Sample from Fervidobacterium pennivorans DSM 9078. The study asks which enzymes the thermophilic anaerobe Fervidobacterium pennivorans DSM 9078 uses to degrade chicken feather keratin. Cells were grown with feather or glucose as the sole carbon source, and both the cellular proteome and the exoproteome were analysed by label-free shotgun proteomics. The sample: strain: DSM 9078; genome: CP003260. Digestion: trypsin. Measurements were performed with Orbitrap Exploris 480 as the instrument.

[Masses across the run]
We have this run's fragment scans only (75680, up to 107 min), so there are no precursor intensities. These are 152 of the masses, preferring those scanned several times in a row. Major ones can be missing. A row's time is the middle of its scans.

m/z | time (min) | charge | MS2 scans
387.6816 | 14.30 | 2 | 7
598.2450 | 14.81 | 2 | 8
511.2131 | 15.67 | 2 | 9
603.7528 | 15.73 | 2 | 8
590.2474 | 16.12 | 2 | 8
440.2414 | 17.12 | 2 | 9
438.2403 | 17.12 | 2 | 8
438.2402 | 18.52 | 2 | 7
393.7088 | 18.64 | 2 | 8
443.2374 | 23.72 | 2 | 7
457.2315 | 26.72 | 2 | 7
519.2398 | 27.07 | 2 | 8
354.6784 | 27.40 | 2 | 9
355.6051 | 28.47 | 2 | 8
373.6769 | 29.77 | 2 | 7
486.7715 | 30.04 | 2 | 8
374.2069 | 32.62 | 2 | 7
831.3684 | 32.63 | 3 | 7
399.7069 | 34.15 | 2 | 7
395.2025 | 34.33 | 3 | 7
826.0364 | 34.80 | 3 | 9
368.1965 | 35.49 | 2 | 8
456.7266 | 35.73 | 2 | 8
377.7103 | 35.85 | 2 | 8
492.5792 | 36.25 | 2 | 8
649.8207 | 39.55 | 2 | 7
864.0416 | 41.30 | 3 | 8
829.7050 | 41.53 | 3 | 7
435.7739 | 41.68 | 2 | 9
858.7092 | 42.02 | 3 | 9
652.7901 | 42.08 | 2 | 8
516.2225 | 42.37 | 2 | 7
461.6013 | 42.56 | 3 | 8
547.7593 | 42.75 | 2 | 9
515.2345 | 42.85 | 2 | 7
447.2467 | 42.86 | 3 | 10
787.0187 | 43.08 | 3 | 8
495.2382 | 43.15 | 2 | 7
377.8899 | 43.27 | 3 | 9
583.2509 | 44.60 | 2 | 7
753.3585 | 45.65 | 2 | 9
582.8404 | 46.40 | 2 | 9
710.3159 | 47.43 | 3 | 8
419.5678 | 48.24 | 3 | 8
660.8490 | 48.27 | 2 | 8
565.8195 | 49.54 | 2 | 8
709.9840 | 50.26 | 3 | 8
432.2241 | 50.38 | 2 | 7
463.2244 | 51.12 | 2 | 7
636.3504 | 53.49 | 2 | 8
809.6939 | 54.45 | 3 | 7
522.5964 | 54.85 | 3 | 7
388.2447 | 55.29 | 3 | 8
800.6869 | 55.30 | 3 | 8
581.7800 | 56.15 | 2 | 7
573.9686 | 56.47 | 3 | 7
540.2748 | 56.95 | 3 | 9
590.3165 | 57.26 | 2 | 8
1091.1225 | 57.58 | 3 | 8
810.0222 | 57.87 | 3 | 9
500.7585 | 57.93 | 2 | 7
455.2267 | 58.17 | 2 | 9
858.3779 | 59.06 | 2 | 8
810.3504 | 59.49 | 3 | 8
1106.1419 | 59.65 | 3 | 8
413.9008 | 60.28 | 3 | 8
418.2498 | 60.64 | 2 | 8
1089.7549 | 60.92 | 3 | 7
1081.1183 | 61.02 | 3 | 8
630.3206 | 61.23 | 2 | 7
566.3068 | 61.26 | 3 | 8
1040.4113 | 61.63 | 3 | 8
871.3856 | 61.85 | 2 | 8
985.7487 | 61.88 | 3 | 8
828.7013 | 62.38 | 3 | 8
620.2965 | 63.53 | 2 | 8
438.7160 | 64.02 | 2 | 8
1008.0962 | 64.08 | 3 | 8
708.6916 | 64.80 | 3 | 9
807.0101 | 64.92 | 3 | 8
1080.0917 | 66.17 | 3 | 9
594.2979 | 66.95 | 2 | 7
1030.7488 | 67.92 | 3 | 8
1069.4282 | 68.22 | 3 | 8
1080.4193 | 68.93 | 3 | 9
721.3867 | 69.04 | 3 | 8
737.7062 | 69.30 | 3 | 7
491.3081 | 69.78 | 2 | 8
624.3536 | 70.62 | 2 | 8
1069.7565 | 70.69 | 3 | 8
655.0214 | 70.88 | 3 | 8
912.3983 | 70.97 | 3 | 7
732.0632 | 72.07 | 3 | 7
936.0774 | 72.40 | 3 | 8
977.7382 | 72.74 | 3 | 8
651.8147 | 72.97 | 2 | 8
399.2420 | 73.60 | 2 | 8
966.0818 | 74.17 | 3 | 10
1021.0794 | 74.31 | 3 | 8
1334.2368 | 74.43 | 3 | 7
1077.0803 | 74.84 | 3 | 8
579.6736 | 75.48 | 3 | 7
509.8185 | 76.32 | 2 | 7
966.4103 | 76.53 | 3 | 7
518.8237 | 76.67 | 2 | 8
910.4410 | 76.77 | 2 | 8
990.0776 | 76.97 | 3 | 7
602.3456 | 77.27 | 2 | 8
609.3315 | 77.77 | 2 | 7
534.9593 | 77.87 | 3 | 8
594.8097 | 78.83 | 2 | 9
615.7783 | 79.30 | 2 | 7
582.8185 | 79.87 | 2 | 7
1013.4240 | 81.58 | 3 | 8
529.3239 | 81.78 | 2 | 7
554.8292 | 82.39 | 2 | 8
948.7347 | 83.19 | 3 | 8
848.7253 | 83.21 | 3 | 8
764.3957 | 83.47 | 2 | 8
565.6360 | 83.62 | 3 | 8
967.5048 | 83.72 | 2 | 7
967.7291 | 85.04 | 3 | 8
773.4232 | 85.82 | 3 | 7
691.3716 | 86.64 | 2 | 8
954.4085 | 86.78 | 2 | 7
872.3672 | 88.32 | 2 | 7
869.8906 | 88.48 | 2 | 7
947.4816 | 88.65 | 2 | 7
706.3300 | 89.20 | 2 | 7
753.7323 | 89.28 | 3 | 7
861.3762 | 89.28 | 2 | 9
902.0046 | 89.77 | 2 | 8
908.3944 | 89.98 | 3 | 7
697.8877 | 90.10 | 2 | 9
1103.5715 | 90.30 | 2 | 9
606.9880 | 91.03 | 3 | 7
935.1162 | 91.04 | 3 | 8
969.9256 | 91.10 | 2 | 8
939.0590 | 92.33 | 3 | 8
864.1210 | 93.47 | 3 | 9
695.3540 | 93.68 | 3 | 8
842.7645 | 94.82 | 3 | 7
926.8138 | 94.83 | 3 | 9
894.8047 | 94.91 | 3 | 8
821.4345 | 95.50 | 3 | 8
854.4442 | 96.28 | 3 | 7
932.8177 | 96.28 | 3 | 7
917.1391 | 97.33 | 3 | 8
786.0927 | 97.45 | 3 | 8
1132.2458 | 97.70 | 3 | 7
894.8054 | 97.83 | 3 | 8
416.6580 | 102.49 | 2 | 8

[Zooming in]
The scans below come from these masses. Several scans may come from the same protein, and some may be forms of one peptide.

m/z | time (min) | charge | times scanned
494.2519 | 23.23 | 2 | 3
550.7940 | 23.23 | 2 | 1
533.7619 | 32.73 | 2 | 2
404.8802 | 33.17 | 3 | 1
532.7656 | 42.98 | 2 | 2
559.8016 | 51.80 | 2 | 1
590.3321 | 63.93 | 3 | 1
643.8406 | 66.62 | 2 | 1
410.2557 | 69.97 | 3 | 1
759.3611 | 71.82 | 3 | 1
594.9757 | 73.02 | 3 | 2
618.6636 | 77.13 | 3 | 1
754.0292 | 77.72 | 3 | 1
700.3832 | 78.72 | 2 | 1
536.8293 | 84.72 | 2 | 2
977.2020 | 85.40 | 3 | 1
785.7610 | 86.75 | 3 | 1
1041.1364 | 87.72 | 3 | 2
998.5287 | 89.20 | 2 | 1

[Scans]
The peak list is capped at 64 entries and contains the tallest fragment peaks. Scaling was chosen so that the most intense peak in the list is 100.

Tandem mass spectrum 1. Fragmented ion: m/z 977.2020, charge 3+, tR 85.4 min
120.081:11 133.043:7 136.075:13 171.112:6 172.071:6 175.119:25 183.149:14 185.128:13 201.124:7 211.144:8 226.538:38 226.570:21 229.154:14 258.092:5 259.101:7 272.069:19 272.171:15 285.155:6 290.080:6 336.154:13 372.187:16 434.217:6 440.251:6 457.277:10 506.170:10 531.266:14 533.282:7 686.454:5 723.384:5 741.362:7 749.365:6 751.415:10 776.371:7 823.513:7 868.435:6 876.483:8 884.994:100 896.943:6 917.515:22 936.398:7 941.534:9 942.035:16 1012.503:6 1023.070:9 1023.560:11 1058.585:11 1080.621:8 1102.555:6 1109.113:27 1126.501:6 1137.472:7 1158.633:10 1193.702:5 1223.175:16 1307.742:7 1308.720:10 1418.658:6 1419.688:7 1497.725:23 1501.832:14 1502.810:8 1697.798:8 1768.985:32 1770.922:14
Putative peptide: LSNGIEVTAYIPGIGHNLQEHSIVLVR [confident]
Source protein: Small ribosomal subunit protein uS12 (rpsL, H9UDA2)
Annotation: 136.075: Imm-Y | 171.112: internal GI | 172.071: internal NG | 175.119: y1 | 183.149: internal IP-CO | 201.124: b2 | 211.144: internal IP | 259.101: internal SNG | 285.155: internal NGI | 336.154: internal TAY | 372.187: b4 | 686.454: y6 | 751.415: y13²⁺ | 823.513: y7 | 868.435: b9-NH3 | 876.483: y16-NH3²⁺ | 884.994: y16²⁺ | 941.534: y17²⁺ | 942.035: y17²⁺ M+1 | 1023.070: y18²⁺ | 1058.585: y19²⁺ | 1080.621: y9 | 1109.113: y20²⁺ | 1158.633: y21²⁺ | 1193.702: y10 | 1223.175: y22²⁺ | 1307.742: y11 | 1501.832: y13 | 1768.985: y16

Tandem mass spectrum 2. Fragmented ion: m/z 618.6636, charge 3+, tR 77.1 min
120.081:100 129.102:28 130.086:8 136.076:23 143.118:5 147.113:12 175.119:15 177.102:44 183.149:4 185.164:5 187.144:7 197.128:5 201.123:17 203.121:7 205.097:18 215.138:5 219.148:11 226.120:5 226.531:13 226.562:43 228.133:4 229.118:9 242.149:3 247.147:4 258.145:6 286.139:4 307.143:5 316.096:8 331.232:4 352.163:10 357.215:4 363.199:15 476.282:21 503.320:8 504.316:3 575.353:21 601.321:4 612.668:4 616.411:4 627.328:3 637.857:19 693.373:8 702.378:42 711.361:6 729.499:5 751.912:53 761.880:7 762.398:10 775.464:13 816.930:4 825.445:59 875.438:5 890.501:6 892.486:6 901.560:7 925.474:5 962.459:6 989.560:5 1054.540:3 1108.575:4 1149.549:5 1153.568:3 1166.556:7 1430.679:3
Putative peptide: no peptide assigned

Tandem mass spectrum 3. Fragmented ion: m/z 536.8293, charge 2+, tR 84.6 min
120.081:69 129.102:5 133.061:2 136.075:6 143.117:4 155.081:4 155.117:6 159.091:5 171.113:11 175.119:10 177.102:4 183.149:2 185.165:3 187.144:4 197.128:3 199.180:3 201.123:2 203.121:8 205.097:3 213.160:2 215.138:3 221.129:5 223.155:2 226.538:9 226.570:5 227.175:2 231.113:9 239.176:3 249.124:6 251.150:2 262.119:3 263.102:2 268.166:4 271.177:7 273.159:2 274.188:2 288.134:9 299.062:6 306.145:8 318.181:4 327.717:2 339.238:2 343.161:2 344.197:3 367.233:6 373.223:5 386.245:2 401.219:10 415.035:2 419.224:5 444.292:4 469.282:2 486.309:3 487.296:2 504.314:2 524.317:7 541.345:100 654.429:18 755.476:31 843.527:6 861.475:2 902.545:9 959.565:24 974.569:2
Putative peptide: LGFTLPGIVR [confident]
Source protein: Uncharacterized protein (Ferpe_1948, H9UEQ4)
Annotation: 120.081: Imm-F | 143.117: a2 | 155.081: internal PG | 171.113: b2 | 175.119: y1 | 177.102: internal GF-CO | 185.165: internal IV-CO | 187.144: internal TL-CO | 197.128: internal TL-H2O | 205.097: internal GF | 213.160: internal IV | 215.138: internal TL | 221.129: internal FT-CO | 231.113: internal FT-H2O | 249.124: internal FT | 268.166: internal LPG | 271.177: y5²⁺ | 274.188: y2 | 288.134: internal GFT-H2O | 306.145: internal GFT | 318.181: b3 | 327.717: y6²⁺ | 367.233: internal PGIV | 401.219: b4-H2O | 419.224: b4 | 444.292: y4 | 524.317: y5-NH3 | 541.345: y5 | 654.429: y6 | 755.476: y7 | 902.545: y8 | 959.565: y9

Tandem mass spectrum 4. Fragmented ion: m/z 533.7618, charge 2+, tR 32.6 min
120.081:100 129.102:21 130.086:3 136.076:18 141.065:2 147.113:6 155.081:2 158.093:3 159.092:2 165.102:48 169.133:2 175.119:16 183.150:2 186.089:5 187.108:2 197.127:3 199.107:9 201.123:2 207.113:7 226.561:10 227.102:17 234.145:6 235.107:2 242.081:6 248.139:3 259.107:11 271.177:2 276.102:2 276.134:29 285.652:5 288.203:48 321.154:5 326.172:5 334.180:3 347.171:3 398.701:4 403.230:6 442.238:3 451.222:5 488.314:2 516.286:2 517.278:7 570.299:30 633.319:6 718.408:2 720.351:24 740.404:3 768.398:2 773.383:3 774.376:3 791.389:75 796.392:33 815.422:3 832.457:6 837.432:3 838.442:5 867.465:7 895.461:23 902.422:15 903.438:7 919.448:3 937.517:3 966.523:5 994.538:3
Putative peptide: FQASTEDLR [confident]
Source protein: GGDEF domain-containing protein (Ferpe_0755, H9UBI0)
Annotation: 120.081: Imm-F | 158.093: y1-NH3 | 175.119: y1 | 248.139: a2 | 259.107: b2-NH3 | 271.177: y2-NH3 | 276.134: b2 | 288.203: y2 | 347.171: b3 | 403.230: y3 | 451.222: y8-H2O²⁺ | 633.319: y5 | 720.351: y6 | 773.383: y7-H2O | 791.389: y7 | 902.422: y8-NH3 | 919.448: y8

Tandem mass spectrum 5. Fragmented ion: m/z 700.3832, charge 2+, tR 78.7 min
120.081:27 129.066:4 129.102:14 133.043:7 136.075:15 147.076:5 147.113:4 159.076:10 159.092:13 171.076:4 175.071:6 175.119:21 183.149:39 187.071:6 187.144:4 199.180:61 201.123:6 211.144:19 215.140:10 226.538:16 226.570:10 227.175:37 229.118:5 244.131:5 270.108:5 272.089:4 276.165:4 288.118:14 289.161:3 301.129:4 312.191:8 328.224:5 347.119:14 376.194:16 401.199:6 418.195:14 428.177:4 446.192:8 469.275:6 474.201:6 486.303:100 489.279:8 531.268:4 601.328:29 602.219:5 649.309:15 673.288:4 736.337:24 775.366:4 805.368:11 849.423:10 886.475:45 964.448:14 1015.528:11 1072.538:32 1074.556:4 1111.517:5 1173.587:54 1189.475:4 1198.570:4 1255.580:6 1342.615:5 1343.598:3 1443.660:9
Putative peptide: LLTGEWVDPITR [confident]
Source protein: GGDEF domain-containing protein (Ferpe_0755, H9UBI0)
Annotation: 159.076: internal TG | 159.092: Imm-W | 175.119: y1 | 183.149: internal PI-CO | 187.071: internal GE | 187.144: internal LT-CO | 199.180: a2 | 211.144: internal PI | 215.140: internal LT | 227.175: b2 | 270.108: internal TGE-H2O | 276.165: y2 | 288.118: internal TGE | 312.191: internal PIT | 328.224: b3 | 401.199: internal LTGE | 469.275: y4-NH3 | 474.201: internal TGEW | 486.303: y4 | 601.328: y5 | 886.475: y7 | 1015.528: y8 | 1072.538: y9 | 1173.587: y10

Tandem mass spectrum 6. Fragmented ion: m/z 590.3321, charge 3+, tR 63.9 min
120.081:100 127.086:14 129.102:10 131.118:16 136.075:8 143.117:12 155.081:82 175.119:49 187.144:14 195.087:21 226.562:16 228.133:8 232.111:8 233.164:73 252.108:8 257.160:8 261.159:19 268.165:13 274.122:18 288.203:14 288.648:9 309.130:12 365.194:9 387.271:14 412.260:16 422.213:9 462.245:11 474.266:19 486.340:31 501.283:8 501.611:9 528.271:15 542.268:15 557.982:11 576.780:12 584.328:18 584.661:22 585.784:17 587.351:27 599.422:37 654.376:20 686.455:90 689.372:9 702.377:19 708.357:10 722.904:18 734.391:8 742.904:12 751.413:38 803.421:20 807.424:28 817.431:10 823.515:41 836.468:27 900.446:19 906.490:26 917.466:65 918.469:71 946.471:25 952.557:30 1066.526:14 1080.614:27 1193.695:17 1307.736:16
Relative to scan 1, this peptide measures about 1160.61 Da lighter. The peaks in common include scan 1's y1, y6, y7, y9, y10, y11 and y13²⁺.
Putative peptide: PGIGHNLQEHSIVLVR [confident]
Source protein: Small ribosomal subunit protein uS12 (rpsL, H9UDA2)
Annotation: 127.086: a2 | 155.081: b2 | 175.119: y1 | 195.087: internal GH | 228.133: internal NL | 252.108: internal HN | 257.160: y2-NH3 | 268.165: b3 | 288.648: b6²⁺ | 309.130: internal GHN | 365.194: internal HNL | 387.271: y3 | 412.260: y7²⁺ | 422.213: internal IGHN | 462.245: b5 | 486.340: y4 | 542.268: b10²⁺ | 557.982: y15³⁺ | 576.780: b11-H2O²⁺ | 584.328: precursor-H2O³⁺ | 584.661: precursor-NH3³⁺ | 585.784: b11²⁺ | 599.422: y5 | 654.376: y11²⁺ | 686.455: y6 | 689.372: b7 | 722.904: y12²⁺ | 742.904: y13-NH3²⁺ | 751.413: y13²⁺ | 817.431: b8 | 823.515: y7 | 836.468: y15²⁺ | 946.471: b9 | 952.557: y8 | 1080.614: y9 | 1193.695: y10 | 1307.736: y11

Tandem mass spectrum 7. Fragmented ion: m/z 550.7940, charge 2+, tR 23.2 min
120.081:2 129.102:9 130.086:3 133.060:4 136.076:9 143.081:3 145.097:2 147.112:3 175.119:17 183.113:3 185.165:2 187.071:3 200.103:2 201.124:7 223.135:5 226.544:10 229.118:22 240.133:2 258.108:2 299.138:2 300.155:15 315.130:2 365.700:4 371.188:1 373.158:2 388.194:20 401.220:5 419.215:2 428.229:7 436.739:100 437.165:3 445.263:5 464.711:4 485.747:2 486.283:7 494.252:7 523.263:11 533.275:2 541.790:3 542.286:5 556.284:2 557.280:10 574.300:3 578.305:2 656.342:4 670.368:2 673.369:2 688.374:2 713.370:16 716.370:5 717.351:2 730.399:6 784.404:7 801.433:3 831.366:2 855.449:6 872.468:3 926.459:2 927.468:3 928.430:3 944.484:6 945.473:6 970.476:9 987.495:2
Putative peptide: LDAAGVENRR [confident]
Source protein: Small ribosomal subunit protein uS12 (rpsL, H9UDA2)
Annotation: 143.081: internal AA | 175.119: y1 | 187.071: internal DA | 200.103: internal AAG | 201.124: a2 | 229.118: b2 | 258.108: internal DAA | 300.155: b3 | 315.130: internal DAAG | 365.700: y6²⁺ | 371.188: b4 | 401.220: y7²⁺ | 436.739: y8²⁺ | 445.263: y3 | 494.252: y9²⁺ | 541.790: precursor-H2O²⁺ | 542.286: precursor-NH3²⁺ | 557.280: y4-NH3 | 574.300: y4 | 656.342: y5-NH3 | 673.369: y5 | 713.370: y6-NH3 | 730.399: y6 | 784.404: y7-NH3 | 801.433: y7 | 855.449: y8-NH3 | 872.468: y8 | 926.459: b9 | 970.476: y9-NH3 | 987.495: y9

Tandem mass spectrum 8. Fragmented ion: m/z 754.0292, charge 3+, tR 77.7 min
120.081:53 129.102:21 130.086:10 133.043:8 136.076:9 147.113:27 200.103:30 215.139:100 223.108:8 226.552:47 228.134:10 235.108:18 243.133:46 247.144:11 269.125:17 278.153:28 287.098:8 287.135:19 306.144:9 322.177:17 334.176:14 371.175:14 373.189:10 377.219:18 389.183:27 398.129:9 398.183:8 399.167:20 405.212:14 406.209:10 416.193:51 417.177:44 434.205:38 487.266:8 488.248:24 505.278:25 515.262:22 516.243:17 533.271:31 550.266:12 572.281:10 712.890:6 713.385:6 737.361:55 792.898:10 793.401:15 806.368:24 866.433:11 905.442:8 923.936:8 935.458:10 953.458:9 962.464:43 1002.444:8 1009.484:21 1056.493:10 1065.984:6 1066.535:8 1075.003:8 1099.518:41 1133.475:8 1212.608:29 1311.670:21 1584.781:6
Putative peptide: LEGNDFC(cam)IVLHGVGENEVMK [confident]
Source protein: GGDEF domain-containing protein (Ferpe_0755, H9UBI0)
Annotation: 120.081: Imm-F | 129.102: y1-H2O | 130.086: y1-NH3 | 133.043: Imm-C(cam) | 147.113: y1 | 215.139: a2 | 243.133: b2 | 278.153: y2 | 287.098: internal GND | 373.189: internal C(cam)IV | 377.219: y3 | 488.248: y4-H2O | 550.266: y10²⁺ | 712.890: y13²⁺ | 713.385: y13²⁺ M+1 | 792.898: y14²⁺ | 793.401: y14²⁺ M+1 | 806.368: y7 | 866.433: y15²⁺ | 905.442: y8 | 923.936: y16²⁺ | 962.464: y9 | 1009.484: y18²⁺ | 1099.518: y10 | 1212.608: y11 | 1311.670: y12 | 1584.781: y14

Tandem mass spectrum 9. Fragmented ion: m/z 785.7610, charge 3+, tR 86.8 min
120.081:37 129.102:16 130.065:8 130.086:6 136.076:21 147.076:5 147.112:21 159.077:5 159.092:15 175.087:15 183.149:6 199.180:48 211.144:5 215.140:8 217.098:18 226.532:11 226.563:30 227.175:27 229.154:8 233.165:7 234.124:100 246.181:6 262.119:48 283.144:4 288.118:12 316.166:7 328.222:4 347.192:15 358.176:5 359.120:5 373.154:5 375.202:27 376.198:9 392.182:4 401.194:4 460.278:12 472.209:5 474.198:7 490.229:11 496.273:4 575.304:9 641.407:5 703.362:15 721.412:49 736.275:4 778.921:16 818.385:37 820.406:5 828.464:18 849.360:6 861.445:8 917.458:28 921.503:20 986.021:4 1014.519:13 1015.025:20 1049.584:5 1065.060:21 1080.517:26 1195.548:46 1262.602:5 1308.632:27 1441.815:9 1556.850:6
Compared with scan 5, the neutral mass is about 955.51 Da heavier. Shared peaks include that scan's b2 and b3. Moved by the same mass: that scan's y4 to 1441.815 (y12 here), y5 to 1556.850 (y13 here).
Putative peptide: LLTGEWVDPITRLPNQEFVK [confident]
Source protein: GGDEF domain-containing protein (Ferpe_0755, H9UBI0)
Annotation: 120.081: Imm-F | 129.102: y1-H2O | 130.086: y1-NH3 | 147.112: y1 | 159.092: Imm-W | 199.180: a2 | 227.175: b2 | 229.154: y2-NH3 | 246.181: y2 | 288.118: internal TGE | 328.222: b3 | 373.154: internal GEW | 474.198: internal TGEW | 496.273: b5-H2O | 721.412: y12²⁺ | 778.921: y13²⁺ | 828.464: y14²⁺ | 861.445: y7 | 921.503: y15²⁺ | 986.021: y16²⁺ | 1014.519: y17²⁺ | 1015.025: y17²⁺ M+1 | 1065.060: y18²⁺ | 1441.815: y12 | 1556.850: y13
Another precursor seems to contribute: NFLDYVDQDIAEK (2+), giving 262.119: b2 | 347.192: y3 | 375.202: b3 | 460.278: y4 | 490.229: b4 | 575.304: y5 | 703.362: y6 | 818.385: y7 | 917.458: y8 | 1080.517: y9 | 1195.548: y10 | 1308.632: y11

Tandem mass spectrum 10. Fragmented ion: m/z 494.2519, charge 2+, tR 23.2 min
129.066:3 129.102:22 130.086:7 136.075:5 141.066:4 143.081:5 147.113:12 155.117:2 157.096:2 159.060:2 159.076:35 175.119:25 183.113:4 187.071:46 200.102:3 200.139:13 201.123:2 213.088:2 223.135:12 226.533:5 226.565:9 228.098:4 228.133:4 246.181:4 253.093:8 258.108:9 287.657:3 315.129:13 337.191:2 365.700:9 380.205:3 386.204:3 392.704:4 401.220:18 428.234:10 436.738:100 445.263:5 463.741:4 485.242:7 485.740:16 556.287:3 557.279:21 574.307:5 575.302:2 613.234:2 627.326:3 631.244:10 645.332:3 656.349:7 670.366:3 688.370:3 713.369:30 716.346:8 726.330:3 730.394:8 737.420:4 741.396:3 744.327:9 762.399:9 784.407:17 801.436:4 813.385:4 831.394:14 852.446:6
Against scan 7, the neutral mass is about 113.08 Da lighter. Recurring here: that scan's y1, y3, y4, y6, y6²⁺, y7, y7²⁺ and y8²⁺. Shifted by that mass: scan 7's b3 to 187.071 (b2 here), b4 to 258.108 (b3 here), b9 to 813.385 (b8 here).
Putative peptide: DAAGVENRR [confident]
Source protein: Small ribosomal subunit protein uS12 (rpsL, H9UDA2)
Annotation: 129.066: internal AG | 129.102: internal GV-CO | 143.081: internal AA | 157.096: internal GV | 159.076: a2 | 175.119: y1 | 187.071: b2 | 200.102: internal AAG | 228.133: internal AGV | 258.108: b3 | 287.657: y4²⁺ | 315.129: b4 | 337.191: y5²⁺ | 365.700: y6²⁺ | 392.704: y7-NH3²⁺ | 401.220: y7²⁺ | 428.234: y3-NH3 | 436.738: y8²⁺ | 445.263: y3 | 485.242: precursor-H2O²⁺ | 485.740: precursor-NH3²⁺ | 557.279: y4-NH3 | 574.307: y4 | 656.349: y5-NH3 | 713.369: y6-NH3 | 730.394: y6 | 784.407: y7-NH3 | 801.436: y7 | 813.385: b8

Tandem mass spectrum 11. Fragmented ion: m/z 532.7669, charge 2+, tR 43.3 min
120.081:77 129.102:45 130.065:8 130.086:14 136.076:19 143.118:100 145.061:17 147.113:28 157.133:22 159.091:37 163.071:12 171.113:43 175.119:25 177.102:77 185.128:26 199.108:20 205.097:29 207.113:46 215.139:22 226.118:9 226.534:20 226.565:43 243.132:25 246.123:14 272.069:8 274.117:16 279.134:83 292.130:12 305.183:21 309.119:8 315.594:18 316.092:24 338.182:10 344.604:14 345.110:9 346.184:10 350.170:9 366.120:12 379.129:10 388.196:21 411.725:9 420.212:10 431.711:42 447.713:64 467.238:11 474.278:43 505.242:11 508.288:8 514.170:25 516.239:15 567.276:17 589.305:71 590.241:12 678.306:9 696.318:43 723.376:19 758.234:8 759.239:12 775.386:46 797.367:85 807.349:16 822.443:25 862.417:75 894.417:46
Putative peptide: GIPTEFDSAK [confident]
Source protein: Uncharacterized protein (Ferpe_1948, H9UEQ4)
Annotation: 120.081: Imm-F | 129.102: y1-H2O | 130.086: y1-NH3 | 143.118: a2 | 147.113: y1 | 171.113: b2 | 305.183: y3 | 420.212: y4 | 447.713: y8²⁺ | 567.276: y5 | 590.241: internal PTEFD | 678.306: y6-H2O | 696.318: y6 | 797.367: y7 | 894.417: y8

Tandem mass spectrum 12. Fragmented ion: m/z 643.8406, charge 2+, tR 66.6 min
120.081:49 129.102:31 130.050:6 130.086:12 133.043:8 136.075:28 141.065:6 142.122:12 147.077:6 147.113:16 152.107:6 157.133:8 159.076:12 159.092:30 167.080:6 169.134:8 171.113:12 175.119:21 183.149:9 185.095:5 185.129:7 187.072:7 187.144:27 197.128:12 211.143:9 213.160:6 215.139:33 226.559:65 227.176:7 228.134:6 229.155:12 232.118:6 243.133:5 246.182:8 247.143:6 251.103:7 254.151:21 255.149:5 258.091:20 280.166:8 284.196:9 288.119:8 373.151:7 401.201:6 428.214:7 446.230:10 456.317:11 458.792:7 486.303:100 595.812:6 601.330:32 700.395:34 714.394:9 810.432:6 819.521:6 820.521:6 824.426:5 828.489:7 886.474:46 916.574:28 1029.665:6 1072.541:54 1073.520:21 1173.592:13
Compared with scan 5, the neutral mass is about 113.09 Da lighter. The peaks in common include that scan's y1, y4, y5, y7, y9 and y10. Moved by the same mass: that scan's b3 to 215.139 (b2 here).
Putative peptide: LTGEWVDPITR [confident]
Source protein: GGDEF domain-containing protein (Ferpe_0755, H9UBI0)
Annotation: 141.065: internal TG-H2O | 159.076: internal TG | 159.092: Imm-W | 175.119: y1 | 183.149: internal PI-CO | 187.072: internal GE | 187.144: a2 | 197.128: b2-H2O | 211.143: internal PI | 215.139: b2 | 254.151: b3-H2O | 288.119: internal TGE | 373.151: internal GEW | 401.201: b4 | 486.303: y4 | 601.330: y5 | 700.395: y6 | 886.474: y7 | 1072.541: y9 | 1173.592: y10

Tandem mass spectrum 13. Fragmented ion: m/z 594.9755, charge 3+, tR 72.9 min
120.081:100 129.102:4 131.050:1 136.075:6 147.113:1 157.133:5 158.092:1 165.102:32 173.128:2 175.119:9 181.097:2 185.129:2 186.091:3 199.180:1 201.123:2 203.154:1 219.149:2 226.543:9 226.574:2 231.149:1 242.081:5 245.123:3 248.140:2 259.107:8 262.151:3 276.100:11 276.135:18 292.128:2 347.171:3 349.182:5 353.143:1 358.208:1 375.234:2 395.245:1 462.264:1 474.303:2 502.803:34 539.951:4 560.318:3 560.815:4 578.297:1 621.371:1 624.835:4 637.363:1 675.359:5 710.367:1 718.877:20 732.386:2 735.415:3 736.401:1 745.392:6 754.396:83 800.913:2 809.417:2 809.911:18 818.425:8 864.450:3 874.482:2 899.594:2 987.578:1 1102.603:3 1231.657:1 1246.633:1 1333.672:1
Relative to scan 4, this peptide measures about 716.40 Da heavier. Shared peaks include scan 4's b2, b3 and y1.
Putative peptide: FQASTEDLRNFVLSR [confident]
Source protein: GGDEF domain-containing protein (Ferpe_0755, H9UBI0)
Annotation: 120.081: Imm-F | 158.092: y1-NH3 | 173.128: internal LS-CO | 175.119: y1 | 201.123: internal LS | 245.123: y2-NH3 | 248.140: a2 | 259.107: b2-NH3 | 262.151: y2 | 276.135: b2 | 347.171: b3 | 358.208: y3-NH3 | 375.234: y3 | 474.303: y4 | 502.803: y8²⁺ | 560.318: y9²⁺ | 560.815: y9²⁺ M+1 | 621.371: y5 | 624.835: y10²⁺ | 675.359: y11²⁺ | 710.367: y12-NH3²⁺ | 718.877: y12²⁺ | 735.415: y6 | 745.392: y13-H2O²⁺ | 754.396: y13²⁺ | 809.417: y14-H2O²⁺ | 809.911: y14-NH3²⁺ | 818.425: y14²⁺ | 874.482: y7-NH3 | 987.578: y8-NH3 | 1102.603: y9-NH3

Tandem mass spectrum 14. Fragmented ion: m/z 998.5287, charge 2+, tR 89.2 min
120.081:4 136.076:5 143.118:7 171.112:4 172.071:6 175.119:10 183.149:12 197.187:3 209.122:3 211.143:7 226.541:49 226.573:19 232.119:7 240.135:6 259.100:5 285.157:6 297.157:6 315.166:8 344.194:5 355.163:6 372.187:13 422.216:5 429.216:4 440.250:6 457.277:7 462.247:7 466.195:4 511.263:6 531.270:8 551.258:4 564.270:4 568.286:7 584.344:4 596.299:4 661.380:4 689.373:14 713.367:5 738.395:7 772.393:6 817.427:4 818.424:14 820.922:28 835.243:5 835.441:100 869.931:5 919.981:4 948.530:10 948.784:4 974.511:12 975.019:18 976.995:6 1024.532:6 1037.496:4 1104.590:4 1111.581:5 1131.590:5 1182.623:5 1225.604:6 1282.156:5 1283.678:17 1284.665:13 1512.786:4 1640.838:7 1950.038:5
Relative to scan 1, the neutral mass is about 933.54 Da lighter. Recurring here: scan 1's b4. Shifted by that mass: scan 1's y13 to 568.286 (y5 here), y16 to 835.441 (y8 here).
Putative peptide: LSNGIEVTAYIPGIGHNLQ [confident]
Source protein: Small ribosomal subunit protein uS12 (rpsL, H9UDA2)
Annotation: 136.076: Imm-Y | 285.157: internal NGI | 297.157: b3-H2O | 315.166: b3 | 344.194: a4 | 355.163: b4-NH3 | 372.187: b4 | 422.216: internal IGHN | 462.247: internal PGIGH | 511.263: y4 | 551.258: y5-NH3 | 568.286: y5 | 596.299: b6-H2O | 738.395: y7 | 818.424: y8-NH3 | 835.441: y8 | 948.530: y9 | 1111.581: y10 | 1182.623: y11 | 1283.678: y12

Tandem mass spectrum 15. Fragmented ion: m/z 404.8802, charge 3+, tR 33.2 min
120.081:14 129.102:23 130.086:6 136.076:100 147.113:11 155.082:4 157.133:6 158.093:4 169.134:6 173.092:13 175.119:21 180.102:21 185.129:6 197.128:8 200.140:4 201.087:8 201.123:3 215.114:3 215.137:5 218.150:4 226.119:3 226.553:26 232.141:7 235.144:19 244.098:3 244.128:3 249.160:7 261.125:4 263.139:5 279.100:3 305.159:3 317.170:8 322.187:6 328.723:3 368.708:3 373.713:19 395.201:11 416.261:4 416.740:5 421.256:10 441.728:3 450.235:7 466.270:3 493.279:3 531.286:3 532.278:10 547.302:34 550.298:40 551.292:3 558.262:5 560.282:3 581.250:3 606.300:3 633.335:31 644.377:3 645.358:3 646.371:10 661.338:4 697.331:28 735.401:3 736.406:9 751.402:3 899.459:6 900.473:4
Putative peptide: AEIYDKFQAK [confident]
Source protein: Uncharacterized protein (Ferpe_1948, H9UEQ4)
Annotation: 120.081: Imm-F | 129.102: y1-H2O | 130.086: y1-NH3 | 136.076: Imm-Y | 147.113: y1 | 173.092: a2 | 200.140: y2-H2O | 201.087: b2 | 201.123: y2-NH3 | 218.150: y2 | 368.708: y6²⁺ | 441.728: y7-NH3²⁺ | 450.235: y7²⁺ | 493.279: y4 | 736.406: y6 | 899.459: y7

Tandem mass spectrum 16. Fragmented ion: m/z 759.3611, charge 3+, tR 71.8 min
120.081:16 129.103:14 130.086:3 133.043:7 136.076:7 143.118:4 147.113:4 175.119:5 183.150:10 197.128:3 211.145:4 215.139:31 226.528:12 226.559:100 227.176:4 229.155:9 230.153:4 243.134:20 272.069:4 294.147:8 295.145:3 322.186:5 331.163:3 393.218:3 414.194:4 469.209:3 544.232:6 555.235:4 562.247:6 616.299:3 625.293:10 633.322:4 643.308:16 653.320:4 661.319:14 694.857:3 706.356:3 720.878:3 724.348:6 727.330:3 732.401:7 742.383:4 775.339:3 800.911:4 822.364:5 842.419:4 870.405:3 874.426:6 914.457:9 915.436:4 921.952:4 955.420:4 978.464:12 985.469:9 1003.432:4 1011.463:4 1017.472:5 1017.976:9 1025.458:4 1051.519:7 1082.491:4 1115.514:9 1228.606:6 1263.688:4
Compared with scan 8, the neutral mass is about 16.00 Da heavier. The peaks in common include scan 8's b2 and y1. Moved by the same mass: that scan's y2 to 294.147, y3 to 393.218, y7 to 822.364, y9 to 978.464, y10 to 1115.514.
Putative peptide: LEGNDFC(cam)IVLHGVGENEVM(ox)K [confident]
Source protein: GGDEF domain-containing protein (Ferpe_0755, H9UBI0)
Annotation: 120.081: Imm-F | 129.103: y1-H2O | 130.086: y1-NH3 | 133.043: Imm-C(cam) | 147.113: y1 | 215.139: a2 | 243.134: b2 | 294.147: y2 | 393.218: y3 | 414.194: b4 | 720.878: y13²⁺ | 822.364: y7 | 874.426: y15²⁺ | 914.457: y9-CH4SO | 978.464: y9 | 985.469: y18-CH4SO²⁺ | 1017.472: y18²⁺ | 1017.976: y18²⁺ M+1 | 1051.519: y10-CH4SO | 1115.514: y10 | 1228.606: y11

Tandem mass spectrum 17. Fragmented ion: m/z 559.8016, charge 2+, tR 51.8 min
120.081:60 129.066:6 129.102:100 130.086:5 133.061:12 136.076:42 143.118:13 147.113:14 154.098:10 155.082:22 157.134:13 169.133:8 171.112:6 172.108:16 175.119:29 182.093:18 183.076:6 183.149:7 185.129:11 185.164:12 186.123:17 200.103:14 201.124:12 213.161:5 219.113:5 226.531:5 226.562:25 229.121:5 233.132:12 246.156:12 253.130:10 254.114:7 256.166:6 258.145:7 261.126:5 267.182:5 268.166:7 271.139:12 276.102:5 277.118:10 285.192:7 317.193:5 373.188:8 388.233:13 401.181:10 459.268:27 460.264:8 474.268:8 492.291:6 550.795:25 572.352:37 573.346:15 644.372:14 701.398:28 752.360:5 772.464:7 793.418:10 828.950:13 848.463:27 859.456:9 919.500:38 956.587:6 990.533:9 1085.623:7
Putative peptide: unknown

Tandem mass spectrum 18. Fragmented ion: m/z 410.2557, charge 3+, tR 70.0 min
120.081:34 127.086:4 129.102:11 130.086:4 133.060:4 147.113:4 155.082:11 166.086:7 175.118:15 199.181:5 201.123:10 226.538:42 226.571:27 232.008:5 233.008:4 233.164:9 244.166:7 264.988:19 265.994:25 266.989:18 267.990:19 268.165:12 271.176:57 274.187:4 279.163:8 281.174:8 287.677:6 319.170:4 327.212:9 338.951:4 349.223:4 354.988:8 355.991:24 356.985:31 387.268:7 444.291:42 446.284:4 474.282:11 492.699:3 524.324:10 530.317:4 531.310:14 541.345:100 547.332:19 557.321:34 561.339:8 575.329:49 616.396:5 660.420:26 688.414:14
Compared with scan 3, this peptide measures about 156.10 Da heavier. The peaks in common include scan 3's y1, y2, y4, y5 and y5²⁺. Moved by the same mass: scan 3's b2 to 327.212 (b3 here), b3 to 474.282 (b4 here), b4 to 575.329 (b5 here).
Putative peptide: RLGFTLPGIVR [confident]
Source protein: Uncharacterized protein (Ferpe_1948, H9UEQ4)
Annotation: 120.081: Imm-F | 127.086: b2-NH3²⁺ | 155.082: internal PG | 175.118: y1 | 268.165: internal LPG | 271.176: y5²⁺ | 274.187: y2 | 279.163: b5-H2O²⁺ | 327.212: b3 | 387.268: y3 | 444.291: y4 | 446.284: a4 | 474.282: b4 | 524.324: y5-NH3 | 541.345: y5 | 547.332: a5 | 557.321: b5-H2O | 575.329: b5 | 660.420: a6 | 688.414: b6

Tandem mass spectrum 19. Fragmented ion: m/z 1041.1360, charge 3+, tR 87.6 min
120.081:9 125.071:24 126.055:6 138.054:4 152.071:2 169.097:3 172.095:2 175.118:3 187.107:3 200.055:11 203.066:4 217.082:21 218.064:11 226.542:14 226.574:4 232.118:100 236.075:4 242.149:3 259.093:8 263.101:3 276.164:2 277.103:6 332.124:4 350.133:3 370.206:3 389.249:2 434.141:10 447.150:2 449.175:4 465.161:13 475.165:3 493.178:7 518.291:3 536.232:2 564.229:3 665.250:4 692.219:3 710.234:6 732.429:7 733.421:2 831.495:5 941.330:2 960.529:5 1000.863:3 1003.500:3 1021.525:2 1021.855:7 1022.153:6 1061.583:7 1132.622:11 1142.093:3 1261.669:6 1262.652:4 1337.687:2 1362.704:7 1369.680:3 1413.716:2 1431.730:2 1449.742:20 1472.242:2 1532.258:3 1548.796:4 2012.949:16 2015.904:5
Putative peptide: no confident match

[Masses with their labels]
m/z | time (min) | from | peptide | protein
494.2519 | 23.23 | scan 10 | DAAGVENRR | rpsL
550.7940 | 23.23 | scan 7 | LDAAGVENRR | rpsL
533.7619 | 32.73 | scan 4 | FQASTEDLR | GGDEF domain-containing protein (H9UBI0)
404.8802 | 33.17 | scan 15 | AEIYDKFQAK | Uncharacterized protein (H9UEQ4)
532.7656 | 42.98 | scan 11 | GIPTEFDSAK | Uncharacterized protein (H9UEQ4)
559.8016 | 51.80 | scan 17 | unknown | -
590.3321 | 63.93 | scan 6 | PGIGHNLQEHSIVLVR | rpsL
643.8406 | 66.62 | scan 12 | LTGEWVDPITR | GGDEF domain-containing protein (H9UBI0)
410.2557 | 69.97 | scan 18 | RLGFTLPGIVR | Uncharacterized protein (H9UEQ4)
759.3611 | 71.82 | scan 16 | LEGNDFC(cam)IVLHGVGENEVM(ox)K | GGDEF domain-containing protein (H9UBI0)
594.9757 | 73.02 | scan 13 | FQASTEDLRNFVLSR | GGDEF domain-containing protein (H9UBI0)
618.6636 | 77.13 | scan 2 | unknown | -
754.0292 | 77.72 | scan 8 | LEGNDFC(cam)IVLHGVGENEVMK | GGDEF domain-containing protein (H9UBI0)
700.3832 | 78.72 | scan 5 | LLTGEWVDPITR | GGDEF domain-containing protein (H9UBI0)
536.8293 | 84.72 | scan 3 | LGFTLPGIVR | Uncharacterized protein (H9UEQ4)
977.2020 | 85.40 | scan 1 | LSNGIEVTAYIPGIGHNLQEHSIVLVR | rpsL
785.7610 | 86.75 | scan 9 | LLTGEWVDPITRLPNQEFVK | GGDEF domain-containing protein (H9UBI0)
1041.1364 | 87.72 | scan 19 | unknown | -
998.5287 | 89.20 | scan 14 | LSNGIEVTAYIPGIGHNLQ | rpsL

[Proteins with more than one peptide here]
- Scans 1, 6, 7, 10 and 14: 5 peptides of Small ribosomal subunit protein uS12 (rpsL, H9UDA2). These scans cover residues 57-83 and 102-111 of its 134 residues.
- Scans 3, 11, 15 and 18: 4 peptides of Uncharacterized protein (Ferpe_1948, H9UEQ4). These scans cover residues 220-229, 273-282 and 353-363 of its 432 residues.
- Scans 4, 5, 8, 9, 12, 13 and 16: 6 peptides of GGDEF domain-containing protein (Ferpe_0755, H9UBI0). These scans cover residues 7-26, 48-62 and 81-100 of its 143 residues.